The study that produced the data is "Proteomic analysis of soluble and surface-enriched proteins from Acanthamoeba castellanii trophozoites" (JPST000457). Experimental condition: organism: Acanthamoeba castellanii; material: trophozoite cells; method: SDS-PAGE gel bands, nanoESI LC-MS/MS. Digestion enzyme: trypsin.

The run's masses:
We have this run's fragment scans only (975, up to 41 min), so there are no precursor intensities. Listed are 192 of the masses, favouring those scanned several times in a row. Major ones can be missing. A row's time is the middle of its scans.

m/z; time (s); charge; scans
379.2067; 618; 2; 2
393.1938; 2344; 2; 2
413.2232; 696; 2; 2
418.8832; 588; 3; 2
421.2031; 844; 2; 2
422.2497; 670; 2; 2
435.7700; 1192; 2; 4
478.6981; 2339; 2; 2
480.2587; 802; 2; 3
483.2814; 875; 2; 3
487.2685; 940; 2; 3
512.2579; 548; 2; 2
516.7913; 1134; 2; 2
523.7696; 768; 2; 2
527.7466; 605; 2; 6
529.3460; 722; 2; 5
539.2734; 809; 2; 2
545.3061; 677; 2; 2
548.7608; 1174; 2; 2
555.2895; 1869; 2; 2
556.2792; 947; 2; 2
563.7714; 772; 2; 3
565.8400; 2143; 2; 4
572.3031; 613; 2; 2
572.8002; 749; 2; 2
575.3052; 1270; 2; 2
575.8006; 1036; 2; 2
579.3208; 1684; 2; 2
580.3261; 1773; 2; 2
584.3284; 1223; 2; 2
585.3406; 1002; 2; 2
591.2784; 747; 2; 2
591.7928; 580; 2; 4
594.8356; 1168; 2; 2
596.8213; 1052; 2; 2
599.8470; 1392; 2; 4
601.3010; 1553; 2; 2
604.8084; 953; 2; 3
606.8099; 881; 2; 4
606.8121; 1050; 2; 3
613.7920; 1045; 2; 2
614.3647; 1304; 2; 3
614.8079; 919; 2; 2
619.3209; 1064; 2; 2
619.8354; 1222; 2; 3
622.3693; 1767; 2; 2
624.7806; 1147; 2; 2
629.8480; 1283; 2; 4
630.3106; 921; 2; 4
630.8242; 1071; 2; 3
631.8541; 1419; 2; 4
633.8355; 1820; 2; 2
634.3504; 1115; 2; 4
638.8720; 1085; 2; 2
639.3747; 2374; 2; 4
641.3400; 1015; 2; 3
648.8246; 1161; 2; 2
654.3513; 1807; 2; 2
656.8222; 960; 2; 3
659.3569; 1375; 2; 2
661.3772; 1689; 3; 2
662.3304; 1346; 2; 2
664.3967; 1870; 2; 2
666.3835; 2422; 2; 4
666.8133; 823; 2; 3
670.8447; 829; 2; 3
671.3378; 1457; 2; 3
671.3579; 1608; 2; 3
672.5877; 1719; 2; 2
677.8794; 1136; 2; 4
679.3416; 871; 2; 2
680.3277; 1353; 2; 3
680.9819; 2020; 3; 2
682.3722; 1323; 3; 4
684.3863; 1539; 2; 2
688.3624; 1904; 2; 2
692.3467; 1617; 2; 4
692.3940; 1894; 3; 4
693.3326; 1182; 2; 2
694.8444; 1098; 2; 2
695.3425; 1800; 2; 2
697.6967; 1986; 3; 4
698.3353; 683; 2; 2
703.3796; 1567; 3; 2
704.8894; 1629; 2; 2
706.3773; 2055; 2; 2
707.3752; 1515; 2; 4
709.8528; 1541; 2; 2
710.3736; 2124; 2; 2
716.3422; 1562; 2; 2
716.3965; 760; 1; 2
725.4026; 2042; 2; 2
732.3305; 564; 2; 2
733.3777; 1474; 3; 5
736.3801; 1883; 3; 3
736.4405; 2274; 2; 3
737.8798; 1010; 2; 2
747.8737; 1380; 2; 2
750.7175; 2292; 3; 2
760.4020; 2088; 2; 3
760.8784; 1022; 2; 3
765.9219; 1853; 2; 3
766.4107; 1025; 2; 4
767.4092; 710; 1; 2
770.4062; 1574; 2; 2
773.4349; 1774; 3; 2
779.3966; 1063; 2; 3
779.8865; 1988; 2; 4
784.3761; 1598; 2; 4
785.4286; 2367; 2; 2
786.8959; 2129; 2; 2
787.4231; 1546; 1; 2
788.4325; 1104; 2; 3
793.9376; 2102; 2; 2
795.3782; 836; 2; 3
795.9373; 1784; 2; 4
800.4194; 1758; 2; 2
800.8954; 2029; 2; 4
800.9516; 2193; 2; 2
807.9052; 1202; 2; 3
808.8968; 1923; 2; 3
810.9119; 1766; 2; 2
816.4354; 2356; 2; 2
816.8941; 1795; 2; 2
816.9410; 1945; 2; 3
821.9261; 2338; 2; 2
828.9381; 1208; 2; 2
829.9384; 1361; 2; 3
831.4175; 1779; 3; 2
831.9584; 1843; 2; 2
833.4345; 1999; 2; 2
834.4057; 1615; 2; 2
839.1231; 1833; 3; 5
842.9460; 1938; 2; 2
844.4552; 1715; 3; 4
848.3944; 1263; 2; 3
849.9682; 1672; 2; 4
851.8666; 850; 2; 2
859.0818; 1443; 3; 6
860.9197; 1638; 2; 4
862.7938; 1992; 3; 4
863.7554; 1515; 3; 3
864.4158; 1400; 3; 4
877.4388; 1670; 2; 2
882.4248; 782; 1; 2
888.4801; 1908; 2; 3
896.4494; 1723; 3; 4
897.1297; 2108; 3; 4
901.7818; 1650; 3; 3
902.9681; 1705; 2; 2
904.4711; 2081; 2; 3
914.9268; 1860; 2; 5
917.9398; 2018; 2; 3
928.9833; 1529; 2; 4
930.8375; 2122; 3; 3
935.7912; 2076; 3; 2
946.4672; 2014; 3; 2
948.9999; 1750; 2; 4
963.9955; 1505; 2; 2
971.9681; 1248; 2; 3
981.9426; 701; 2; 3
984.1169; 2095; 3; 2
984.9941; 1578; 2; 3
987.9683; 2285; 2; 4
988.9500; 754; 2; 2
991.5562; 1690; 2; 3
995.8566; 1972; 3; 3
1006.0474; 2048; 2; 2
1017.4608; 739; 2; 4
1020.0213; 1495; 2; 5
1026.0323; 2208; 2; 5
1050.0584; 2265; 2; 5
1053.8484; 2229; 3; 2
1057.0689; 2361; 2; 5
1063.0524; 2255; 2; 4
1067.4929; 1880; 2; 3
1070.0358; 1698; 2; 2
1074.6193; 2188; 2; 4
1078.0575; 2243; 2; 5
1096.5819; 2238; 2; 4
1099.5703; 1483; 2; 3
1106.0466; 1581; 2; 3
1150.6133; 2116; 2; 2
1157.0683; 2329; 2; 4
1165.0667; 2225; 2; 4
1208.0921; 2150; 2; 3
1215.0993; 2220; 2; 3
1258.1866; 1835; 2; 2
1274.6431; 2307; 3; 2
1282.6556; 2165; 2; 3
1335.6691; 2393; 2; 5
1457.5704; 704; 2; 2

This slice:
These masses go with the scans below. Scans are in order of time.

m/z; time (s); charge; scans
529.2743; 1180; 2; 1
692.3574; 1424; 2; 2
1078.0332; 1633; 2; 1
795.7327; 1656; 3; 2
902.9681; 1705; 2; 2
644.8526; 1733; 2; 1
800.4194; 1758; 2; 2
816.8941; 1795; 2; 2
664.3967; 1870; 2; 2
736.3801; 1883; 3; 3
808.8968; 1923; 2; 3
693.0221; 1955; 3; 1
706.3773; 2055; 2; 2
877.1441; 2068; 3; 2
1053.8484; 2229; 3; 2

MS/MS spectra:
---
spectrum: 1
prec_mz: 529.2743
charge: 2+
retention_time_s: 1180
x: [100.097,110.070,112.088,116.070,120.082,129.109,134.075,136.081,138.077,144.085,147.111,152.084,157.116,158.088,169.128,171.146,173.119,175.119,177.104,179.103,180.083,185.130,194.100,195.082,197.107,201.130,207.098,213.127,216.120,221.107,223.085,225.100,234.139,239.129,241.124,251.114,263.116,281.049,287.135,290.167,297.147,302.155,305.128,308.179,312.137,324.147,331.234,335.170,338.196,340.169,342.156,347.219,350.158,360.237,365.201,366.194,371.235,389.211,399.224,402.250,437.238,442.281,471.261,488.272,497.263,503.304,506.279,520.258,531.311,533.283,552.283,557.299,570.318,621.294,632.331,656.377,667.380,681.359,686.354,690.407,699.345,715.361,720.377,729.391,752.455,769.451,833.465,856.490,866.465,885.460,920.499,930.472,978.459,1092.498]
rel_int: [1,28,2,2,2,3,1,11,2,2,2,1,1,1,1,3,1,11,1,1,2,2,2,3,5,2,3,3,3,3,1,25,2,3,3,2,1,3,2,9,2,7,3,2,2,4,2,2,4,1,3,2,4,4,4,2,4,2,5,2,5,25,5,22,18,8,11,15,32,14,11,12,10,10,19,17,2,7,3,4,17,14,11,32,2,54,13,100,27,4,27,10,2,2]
Peak assignments:
* 175.119 = y1 +R
* 506.279 = y4 +AIM[+15.9949]
* 720.377 = y6 +VD
* 833.465 = y7 +L
* 920.499 = y8 +S
* 225.100 = b2 +HS
* 552.283 = b5 +LVD
* 305.128 = y2-17
* 442.281 = y4-64
* 488.272 = y4-18
* 302.155 = y5-18(2+)
* 656.377 = y6-64
* 856.490 = y8-64
* 197.107 = a2
* 399.224 = internal LVDA
* 110.070 = H immonium
* 112.088 = R-17 immonium
Match: HSLVDAIM[+15.9949]R 99%

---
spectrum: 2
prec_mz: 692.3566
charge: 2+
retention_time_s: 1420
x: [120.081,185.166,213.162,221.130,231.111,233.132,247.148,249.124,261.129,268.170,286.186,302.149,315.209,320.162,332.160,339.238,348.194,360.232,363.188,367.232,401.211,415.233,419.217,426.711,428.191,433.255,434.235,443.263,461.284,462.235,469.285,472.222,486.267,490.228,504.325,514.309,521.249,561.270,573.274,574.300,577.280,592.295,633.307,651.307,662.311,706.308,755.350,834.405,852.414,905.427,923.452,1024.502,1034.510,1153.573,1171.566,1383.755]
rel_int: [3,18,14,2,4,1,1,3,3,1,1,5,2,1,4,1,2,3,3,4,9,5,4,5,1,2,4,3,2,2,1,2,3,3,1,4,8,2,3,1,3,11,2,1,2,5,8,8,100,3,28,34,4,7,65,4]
Peak assignments:
* 592.295 = y6
* 755.350 = y7 +Y
* 852.414 = y8 +P
* 426.711 = y8(2+)
* 923.452 = y9 +A
* 462.235 = y9(2+)
* 1024.502 = y10 +T
* 1171.566 = y11 +F
* 213.162 = b2 +LV
* 360.232 = b3 +F
* 461.284 = b4 +T
* 834.405 = y8-18
* 905.427 = y9-18
* 1153.573 = y11-18
* 577.280 = y11-18(2+)
* 443.263 = b4-18
* 514.309 = b5-18
* 185.166 = a2
* 221.130 = internal FT-28
* 247.148 = internal VF
* 249.124 = internal FT
* 302.149 = internal FTA-18
* 320.162 = internal FTA
* 332.160 = internal APY
* 348.194 = internal VFT
* 120.081 = F immonium
Match: LVFTAPYTTAGDK 99%

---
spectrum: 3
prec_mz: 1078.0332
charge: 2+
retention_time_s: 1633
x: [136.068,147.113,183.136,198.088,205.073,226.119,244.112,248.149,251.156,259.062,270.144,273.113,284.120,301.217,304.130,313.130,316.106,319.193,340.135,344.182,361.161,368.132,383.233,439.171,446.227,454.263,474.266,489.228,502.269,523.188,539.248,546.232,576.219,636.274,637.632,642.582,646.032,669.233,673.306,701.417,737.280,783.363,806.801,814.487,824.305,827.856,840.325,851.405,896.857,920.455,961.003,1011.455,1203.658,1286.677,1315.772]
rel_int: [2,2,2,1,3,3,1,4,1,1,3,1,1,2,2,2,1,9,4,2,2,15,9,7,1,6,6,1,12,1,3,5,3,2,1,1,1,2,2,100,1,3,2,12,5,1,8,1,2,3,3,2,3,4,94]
Peak assignments:
* 147.113 = y1 +K
* 319.193 = y3 +AT
* 701.417 = y7
* 1315.772 = y12
* 368.132 = b3 +M[+15.9949]GY
* 439.171 = b4 +A
* 840.325 = b8
* 304.130 = b3-64
* 546.232 = b6-64
* 340.135 = a3
* 226.119 = internal PQ
* 383.233 = internal IPTA
* 502.269 = internal PQYI
Match: M[+15.9949]GYAGNTEPQYIIPTAIATK 90%

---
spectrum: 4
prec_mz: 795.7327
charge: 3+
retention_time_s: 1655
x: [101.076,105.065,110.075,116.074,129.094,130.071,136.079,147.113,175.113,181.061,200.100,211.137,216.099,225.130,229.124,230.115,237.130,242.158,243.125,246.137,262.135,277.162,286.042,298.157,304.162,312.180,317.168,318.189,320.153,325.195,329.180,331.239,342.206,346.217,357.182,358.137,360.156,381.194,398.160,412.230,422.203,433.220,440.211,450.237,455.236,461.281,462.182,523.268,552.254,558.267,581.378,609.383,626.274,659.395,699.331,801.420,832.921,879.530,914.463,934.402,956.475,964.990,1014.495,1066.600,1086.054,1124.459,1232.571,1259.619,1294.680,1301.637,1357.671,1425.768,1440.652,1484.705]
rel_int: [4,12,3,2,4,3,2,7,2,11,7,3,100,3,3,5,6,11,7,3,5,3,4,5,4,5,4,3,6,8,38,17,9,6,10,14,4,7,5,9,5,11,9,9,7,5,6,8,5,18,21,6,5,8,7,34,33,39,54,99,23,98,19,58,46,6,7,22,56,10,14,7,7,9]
Peak assignments:
* 147.113 = y1 +K
* 331.239 = y3 +AL
* 581.378 = y5 +HL
* 879.530 = y8 +GLQ
* 1294.680 = y12
* 832.921 = y15(2+) +LEQ
* 914.463 = y16(2+) +Y
* 964.990 = y17(2+) +T
* 216.099 = b2 +SQ
* 329.180 = b3 +I
* 956.475 = y17-17(2+)
* 440.211 = b4-17
* 230.115 = internal QT
* 358.137 = internal QND
Match: SQIQTYLEQNDGEGLQHLALK 99%

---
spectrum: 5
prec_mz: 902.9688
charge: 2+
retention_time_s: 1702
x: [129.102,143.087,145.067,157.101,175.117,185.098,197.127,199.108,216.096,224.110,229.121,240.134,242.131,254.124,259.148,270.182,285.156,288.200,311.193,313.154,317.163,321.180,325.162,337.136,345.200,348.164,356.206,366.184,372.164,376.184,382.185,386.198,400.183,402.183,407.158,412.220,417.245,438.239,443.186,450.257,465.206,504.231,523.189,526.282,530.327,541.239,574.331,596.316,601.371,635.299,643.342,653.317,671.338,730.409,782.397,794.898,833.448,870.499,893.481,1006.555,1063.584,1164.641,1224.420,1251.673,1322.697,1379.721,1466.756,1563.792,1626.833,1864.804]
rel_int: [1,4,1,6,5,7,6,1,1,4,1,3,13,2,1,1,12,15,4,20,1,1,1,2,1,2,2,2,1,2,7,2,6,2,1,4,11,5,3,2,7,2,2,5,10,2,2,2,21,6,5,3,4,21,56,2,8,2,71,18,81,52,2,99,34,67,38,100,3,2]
Peak assignments:
* 175.117 = y1 +R
* 288.200 = y2 +L
* 417.245 = y3 +E
* 530.327 = y4 +I
* 601.371 = y5 +A
* 730.409 = y6 +E
* 893.481 = y7 +Y
* 1006.555 = y8 +I
* 1063.584 = y9 +G
* 1164.641 = y10 +T
* 1251.673 = y11 +S
* 1322.697 = y12 +A
* 1379.721 = y13 +G
* 1466.756 = y14 +S
* 1563.792 = y15 +P
* 782.397 = y15(2+)
* 197.127 = internal VP
* 216.096 = internal SGA
* 400.183 = internal PSGAS
Match: AAVPSGASTGIYEAIELR 75%; else AAVPSGASTGIYEALELR 25%

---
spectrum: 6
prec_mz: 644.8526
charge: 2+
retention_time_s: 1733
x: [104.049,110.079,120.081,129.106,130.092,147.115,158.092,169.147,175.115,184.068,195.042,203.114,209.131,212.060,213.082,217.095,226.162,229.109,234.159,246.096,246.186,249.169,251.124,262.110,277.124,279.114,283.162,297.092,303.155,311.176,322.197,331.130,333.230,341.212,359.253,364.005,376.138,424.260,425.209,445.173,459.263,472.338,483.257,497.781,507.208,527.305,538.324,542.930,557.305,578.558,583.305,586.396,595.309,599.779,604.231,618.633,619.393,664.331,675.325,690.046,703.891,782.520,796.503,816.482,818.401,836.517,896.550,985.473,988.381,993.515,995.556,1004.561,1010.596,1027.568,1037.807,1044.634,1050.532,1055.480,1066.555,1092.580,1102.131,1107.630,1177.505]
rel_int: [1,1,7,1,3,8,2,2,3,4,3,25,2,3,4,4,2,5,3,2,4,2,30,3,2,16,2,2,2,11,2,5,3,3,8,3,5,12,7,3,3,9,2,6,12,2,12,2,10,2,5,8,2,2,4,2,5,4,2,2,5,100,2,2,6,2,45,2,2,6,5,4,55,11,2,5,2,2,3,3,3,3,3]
Peak assignments:
* 147.115 = y1 +K
* 246.186 = y2 +V
* 586.396 = y5 +NIL
* 782.520 = y7 +PV
* 896.550 = y8 +N
* 1010.596 = y9 +N
* 279.114 = b2 +FM
* 507.208 = b4 +NN
* 376.138 = b3-17
* 251.124 = a2
* 311.176 = internal NPV
* 424.260 = internal PVNI
* 120.081 = F immonium
Match: FMNNPVNILVK 95%

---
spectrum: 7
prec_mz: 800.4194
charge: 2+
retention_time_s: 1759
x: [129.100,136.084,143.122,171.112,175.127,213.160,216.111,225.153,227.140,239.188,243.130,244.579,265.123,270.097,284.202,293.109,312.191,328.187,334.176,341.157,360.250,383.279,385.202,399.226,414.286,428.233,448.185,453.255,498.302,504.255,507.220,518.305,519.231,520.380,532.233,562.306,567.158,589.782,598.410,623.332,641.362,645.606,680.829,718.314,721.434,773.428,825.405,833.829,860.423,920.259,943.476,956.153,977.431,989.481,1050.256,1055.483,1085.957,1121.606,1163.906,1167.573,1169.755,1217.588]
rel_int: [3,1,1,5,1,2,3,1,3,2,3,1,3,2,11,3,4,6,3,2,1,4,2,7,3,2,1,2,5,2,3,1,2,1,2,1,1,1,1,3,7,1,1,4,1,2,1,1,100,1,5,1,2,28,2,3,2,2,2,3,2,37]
Peak assignments:
* 860.423 = y8
* 989.481 = y9 +E
* 1217.588 = y11 +DL
* 171.112 = b2 +AV
* 284.202 = b3 +L
* 498.302 = b5 +VD
* 213.160 = internal VL
* 328.187 = internal LVD
Match: AVLVDLEPGTMDAIR 85%

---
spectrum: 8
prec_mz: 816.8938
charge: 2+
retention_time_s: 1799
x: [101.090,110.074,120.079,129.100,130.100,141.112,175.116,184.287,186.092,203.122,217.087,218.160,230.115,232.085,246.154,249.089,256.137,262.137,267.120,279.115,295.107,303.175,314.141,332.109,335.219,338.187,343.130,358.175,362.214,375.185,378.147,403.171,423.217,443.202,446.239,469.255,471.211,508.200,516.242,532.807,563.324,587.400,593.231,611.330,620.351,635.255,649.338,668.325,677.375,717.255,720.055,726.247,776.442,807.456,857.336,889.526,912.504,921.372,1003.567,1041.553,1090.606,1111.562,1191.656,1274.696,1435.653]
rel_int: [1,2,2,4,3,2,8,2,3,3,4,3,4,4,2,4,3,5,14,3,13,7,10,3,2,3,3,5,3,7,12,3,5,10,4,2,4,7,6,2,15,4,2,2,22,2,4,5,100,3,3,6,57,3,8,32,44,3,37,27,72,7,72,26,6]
Peak assignments:
* 175.116 = y1 +R
* 303.175 = y2 +Q
* 563.324 = y4 +FL
* 620.351 = y5 +G
* 677.375 = y6 +G
* 776.442 = y7 +V
* 889.526 = y8 +L
* 1003.567 = y9 +N
* 1090.606 = y10 +S
* 1191.656 = y11 +T
* 295.107 = b2 +M[+15.9949]F
* 857.336 = b7
* 378.147 = b3-64
* 726.247 = b6-18
* 267.120 = a2
* 249.089 = internal M[+15.9949]T
* 446.239 = internal GFLQ
* 120.079 = F immonium
Match: M[+15.9949]FM[+15.9949]TSNLVGGFLQR 99%

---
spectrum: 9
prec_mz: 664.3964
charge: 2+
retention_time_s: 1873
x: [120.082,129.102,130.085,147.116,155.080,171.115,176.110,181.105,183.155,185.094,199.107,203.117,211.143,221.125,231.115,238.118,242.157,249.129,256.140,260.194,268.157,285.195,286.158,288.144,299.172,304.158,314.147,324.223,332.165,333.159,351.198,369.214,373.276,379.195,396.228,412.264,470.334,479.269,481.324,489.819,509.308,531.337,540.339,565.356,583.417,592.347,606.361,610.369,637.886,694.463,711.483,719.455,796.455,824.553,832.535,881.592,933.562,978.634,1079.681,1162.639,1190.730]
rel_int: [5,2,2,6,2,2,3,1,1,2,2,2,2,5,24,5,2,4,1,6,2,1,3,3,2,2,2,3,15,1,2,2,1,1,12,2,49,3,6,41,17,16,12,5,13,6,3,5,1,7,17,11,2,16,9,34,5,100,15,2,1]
Peak assignments:
* 260.194 = y2 +IK
* 373.276 = y3 +I
* 470.334 = y4 +P
* 583.417 = y5 +I
* 711.483 = y6 +Q
* 824.553 = y7 +L
* 881.592 = y8 +G
* 978.634 = y9 +P
* 489.819 = y9(2+)
* 1079.681 = y10 +T
* 540.339 = y10(2+)
* 129.102 = y1-18
* 130.085 = y1-17
* 694.463 = y6-17
* 531.337 = y10-18(2+)
* 231.115 = b2-18
* 332.165 = b3-18
* 221.125 = a2
* 155.080 = internal PG
* 199.107 = internal TP
* 211.143 = internal IP
* 299.172 = internal GLQ
* 369.214 = internal TPGL
* 509.308 = internal PGLQI
* 606.361 = internal PGLQIP
* 120.082 = F immonium
Match: FTTPGLQIPIIK 99%

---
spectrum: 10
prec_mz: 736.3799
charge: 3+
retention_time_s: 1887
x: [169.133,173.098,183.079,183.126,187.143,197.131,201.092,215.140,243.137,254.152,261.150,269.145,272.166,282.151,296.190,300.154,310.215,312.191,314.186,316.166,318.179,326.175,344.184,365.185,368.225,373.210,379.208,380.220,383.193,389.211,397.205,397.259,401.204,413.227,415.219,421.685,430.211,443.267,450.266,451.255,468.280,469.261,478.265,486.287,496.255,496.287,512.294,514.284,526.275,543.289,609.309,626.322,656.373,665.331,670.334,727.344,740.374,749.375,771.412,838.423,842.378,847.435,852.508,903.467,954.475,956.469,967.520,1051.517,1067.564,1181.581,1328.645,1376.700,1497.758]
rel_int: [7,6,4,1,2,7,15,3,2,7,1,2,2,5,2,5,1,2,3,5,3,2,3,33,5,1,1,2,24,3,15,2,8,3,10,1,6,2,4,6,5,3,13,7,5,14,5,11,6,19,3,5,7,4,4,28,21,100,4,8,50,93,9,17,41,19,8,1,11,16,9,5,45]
Peak assignments:
* 318.179 = y3 +GNK
* 389.211 = y4 +A
* 526.275 = y5 +H
* 670.334 = y7 +GS
* 727.344 = y8 +G
* 842.378 = y9 +N[+0.9840]
* 421.685 = y9(2+)
* 665.331 = y13(2+)
* 1497.758 = y15 +PA
* 749.375 = y15(2+)
* 847.435 = y17(2+) +PV
* 300.154 = b3 +EAV
* 401.204 = b4 +T
* 514.284 = b5 +L
* 1051.517 = y11-17
* 740.374 = y15-18(2+)
* 838.423 = y17-18(2+)
* 183.079 = b2-18
* 383.193 = b4-18
* 272.166 = a3
* 373.210 = a4
* 187.143 = internal TL-28
* 215.140 = internal TL
* 310.215 = internal LPV
* 312.191 = internal TLP
* 316.166 = internal PAF
* 430.211 = internal PAFN
* 543.289 = internal PAFNI
* 656.373 = internal PAFNII
Match: EAVTLPVPAFNIIN[+0.9840]GGSHAGNK 80%; else EAVTLPVPAFN[+0.9840]IINGGSHAGNK 20%

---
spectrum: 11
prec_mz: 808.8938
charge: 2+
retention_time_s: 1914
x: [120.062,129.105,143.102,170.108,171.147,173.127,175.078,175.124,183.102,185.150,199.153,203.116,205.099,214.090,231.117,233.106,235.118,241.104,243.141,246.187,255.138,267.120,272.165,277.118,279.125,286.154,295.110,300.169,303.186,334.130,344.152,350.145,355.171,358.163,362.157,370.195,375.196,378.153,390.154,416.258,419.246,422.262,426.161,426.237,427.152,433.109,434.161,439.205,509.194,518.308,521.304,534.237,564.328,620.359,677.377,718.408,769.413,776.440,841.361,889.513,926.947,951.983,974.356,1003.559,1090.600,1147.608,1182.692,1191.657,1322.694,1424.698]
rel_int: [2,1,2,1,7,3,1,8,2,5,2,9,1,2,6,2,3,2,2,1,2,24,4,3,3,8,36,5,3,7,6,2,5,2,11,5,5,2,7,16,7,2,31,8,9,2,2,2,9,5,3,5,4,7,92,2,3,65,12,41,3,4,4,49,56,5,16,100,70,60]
Relative to scan 8, this peptide measures about 16.00 Da lighter. Shared peaks include that scan's b2, y5, y6, y7, y8, y9, y10 and y11.
Peak assignments:
* 416.258 = y3 +LQR
* 620.359 = y5 +GF
* 677.377 = y6 +G
* 776.440 = y7 +V
* 889.513 = y8 +L
* 1003.559 = y9 +N
* 1090.600 = y10 +S
* 1191.657 = y11 +T
* 1322.694 = y12 +M
* 295.110 = b2 +M[+15.9949]F
* 841.361 = b7
* 286.154 = y2-17
* 509.194 = b4-18
* 1424.698 = b13-18
* 267.120 = a2
Match: M[+15.9949]FMTSNLVGGFLQR 99%

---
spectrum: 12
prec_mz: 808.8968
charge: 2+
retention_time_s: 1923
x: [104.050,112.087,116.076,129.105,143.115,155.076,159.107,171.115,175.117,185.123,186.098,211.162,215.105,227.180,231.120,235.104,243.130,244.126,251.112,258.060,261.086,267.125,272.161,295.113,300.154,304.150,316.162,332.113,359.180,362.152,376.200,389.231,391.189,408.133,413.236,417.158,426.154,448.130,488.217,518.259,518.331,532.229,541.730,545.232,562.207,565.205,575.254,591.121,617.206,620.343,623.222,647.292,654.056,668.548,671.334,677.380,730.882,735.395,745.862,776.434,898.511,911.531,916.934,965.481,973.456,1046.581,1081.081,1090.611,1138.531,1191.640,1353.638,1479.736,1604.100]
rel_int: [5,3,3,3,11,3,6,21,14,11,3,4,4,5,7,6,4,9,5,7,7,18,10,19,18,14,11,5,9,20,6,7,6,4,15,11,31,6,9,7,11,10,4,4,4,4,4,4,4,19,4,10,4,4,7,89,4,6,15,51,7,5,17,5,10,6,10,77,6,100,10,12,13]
Same precursor as scan 11 and at about the same time. The peaks in common include that scan's b2, y6, y7, y10 and y11.
Peak assignments:
* 175.117 = y1 +R
* 620.343 = y5
* 677.380 = y6 +G
* 776.434 = y7 +V
* 1090.611 = y10 +SNL
* 1191.640 = y11 +T
* 735.395 = y13(2+) +FM
* 295.113 = b2 +M[+15.9949]F
* 426.154 = b3 +M
* 362.152 = b3-64
* 104.050 = M immonium
* 112.087 = R-17 immonium
Match: M[+15.9949]FMTSNLVGGFLQR 95%

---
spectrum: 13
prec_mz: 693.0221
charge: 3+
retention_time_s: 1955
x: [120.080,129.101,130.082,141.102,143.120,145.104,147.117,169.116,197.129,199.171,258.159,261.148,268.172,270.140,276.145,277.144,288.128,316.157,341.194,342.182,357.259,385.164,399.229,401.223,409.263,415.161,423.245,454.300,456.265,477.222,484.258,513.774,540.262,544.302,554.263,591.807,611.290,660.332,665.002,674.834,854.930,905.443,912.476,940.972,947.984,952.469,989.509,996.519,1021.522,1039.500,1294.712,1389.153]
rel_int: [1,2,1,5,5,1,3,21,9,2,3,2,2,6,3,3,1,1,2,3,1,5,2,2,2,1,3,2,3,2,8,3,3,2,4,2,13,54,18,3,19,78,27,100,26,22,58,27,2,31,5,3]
Peak assignments:
* 554.263 = y4
* 611.290 = y5 +G
* 952.469 = y8 +PLM
* 1039.500 = y9 +S
* 854.930 = y15(2+)
* 940.972 = y17(2+) +AT
* 989.509 = y18(2+) +P
* 197.129 = b2 +VP
* 120.080 = F immonium
Match: VPATDVE[+14.0157]ALKSPLMGMFEK 35%; else VPATDVEALK[+14.0157]SPLMGMFEK 30%; else VPATD[+14.0157]VEALKSPLMGMFEK 25%

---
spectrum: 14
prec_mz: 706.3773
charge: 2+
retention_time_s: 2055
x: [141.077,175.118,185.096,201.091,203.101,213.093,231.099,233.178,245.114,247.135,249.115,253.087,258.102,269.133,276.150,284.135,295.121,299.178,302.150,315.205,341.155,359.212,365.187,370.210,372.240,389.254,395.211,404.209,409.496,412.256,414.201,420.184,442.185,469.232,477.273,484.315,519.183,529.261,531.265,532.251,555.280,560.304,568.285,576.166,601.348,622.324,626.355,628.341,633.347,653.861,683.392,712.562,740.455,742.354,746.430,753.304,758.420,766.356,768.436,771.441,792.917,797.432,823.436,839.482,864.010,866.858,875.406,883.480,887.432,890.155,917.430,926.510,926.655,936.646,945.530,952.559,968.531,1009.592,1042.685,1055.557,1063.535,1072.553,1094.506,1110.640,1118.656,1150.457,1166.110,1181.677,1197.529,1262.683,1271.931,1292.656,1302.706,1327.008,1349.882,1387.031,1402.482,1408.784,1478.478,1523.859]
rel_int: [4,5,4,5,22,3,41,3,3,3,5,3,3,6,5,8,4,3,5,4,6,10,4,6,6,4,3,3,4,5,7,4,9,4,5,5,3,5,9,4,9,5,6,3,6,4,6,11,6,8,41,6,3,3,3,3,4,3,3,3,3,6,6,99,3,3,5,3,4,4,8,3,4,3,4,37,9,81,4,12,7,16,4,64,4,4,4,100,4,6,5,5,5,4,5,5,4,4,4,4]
Peak assignments:
* 389.254 = y3 +TVR[+14.0157]
* 683.392 = y5 +FF
* 839.482 = y7 +GV
* 1009.592 = y9 +GL
* 1110.640 = y10 +T
* 1181.677 = y11 +A
* 231.099 = b2 +TE
* 555.280 = b6-18
* 201.091 = internal EA
Match: TEATGLGVFFTVR[+14.0157] 60%

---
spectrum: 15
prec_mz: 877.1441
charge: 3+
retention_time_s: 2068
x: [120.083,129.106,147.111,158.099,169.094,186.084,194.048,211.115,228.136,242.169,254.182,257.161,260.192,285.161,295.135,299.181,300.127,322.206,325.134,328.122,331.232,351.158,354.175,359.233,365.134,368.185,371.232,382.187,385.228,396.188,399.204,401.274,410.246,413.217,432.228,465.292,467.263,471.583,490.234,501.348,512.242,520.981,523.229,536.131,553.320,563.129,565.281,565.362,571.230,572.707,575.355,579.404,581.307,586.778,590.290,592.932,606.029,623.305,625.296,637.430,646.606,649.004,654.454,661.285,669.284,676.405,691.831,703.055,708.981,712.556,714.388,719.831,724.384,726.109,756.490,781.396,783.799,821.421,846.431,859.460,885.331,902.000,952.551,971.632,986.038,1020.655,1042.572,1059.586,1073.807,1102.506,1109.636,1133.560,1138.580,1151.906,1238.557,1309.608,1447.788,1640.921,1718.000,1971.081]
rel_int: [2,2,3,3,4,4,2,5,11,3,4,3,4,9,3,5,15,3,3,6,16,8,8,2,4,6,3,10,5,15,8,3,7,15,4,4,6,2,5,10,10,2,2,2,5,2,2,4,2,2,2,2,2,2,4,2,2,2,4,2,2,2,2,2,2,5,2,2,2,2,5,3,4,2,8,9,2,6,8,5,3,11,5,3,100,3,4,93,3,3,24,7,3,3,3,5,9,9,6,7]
Peak assignments: none made
Match: not identified

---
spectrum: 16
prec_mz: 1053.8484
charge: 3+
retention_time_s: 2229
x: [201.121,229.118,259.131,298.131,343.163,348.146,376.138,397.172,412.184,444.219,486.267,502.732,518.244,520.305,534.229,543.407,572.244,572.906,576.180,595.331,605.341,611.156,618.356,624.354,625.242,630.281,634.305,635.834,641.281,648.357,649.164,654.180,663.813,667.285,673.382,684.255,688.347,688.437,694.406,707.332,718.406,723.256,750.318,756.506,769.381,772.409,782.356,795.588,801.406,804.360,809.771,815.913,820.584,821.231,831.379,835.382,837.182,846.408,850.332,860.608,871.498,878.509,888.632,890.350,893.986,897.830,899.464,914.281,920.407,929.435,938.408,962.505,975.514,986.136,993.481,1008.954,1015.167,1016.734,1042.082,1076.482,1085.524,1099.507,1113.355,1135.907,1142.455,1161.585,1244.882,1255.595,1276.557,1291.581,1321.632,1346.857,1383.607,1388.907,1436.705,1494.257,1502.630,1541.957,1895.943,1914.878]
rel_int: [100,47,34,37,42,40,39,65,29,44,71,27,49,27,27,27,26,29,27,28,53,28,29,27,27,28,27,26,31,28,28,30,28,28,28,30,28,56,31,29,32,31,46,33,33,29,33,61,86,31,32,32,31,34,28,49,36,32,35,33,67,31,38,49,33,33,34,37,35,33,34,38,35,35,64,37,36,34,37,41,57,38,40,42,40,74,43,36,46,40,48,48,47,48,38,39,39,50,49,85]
Peak assignments:
* 1436.705 = y26(2+)
Match: Q[+0.9840]ASFGEEIPFQSKLGLDREASGFSSTITR 45%; else QASFGEEIPFQSKLGLDREASGFSSTITR as its M+1 isotope 10%

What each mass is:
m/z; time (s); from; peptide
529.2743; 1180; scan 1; HSLVDAIM[+15.9949]R
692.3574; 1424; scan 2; LVFTAPYTTAGDK
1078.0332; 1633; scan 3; M[+15.9949]GYAGNTEPQYIIPTAIATK
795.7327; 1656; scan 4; SQIQTYLEQNDGEGLQHLALK
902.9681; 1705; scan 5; AAVPSGASTGIYEAIELR (I or L uncertain)
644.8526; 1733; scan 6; FMNNPVNILVK
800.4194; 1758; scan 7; AVLVDLEPGTMDAIR
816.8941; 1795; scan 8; M[+15.9949]FM[+15.9949]TSNLVGGFLQR
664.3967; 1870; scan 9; FTTPGLQIPIIK
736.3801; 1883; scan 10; EAVTLPVPAFNIIN[+0.9840]GGSHAGNK (site uncertain)
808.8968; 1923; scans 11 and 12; M[+15.9949]FMTSNLVGGFLQR
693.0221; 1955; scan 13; VPATDVE[+14.0157]ALKSPLMGMFEK (site uncertain)
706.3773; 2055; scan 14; TEATGLGVFFTVR[+14.0157] (uncertain)
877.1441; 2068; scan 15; unlabelled
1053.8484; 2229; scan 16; Q[+0.9840]ASFGEEIPFQSKLGLDREASGFSSTITR (only a guess)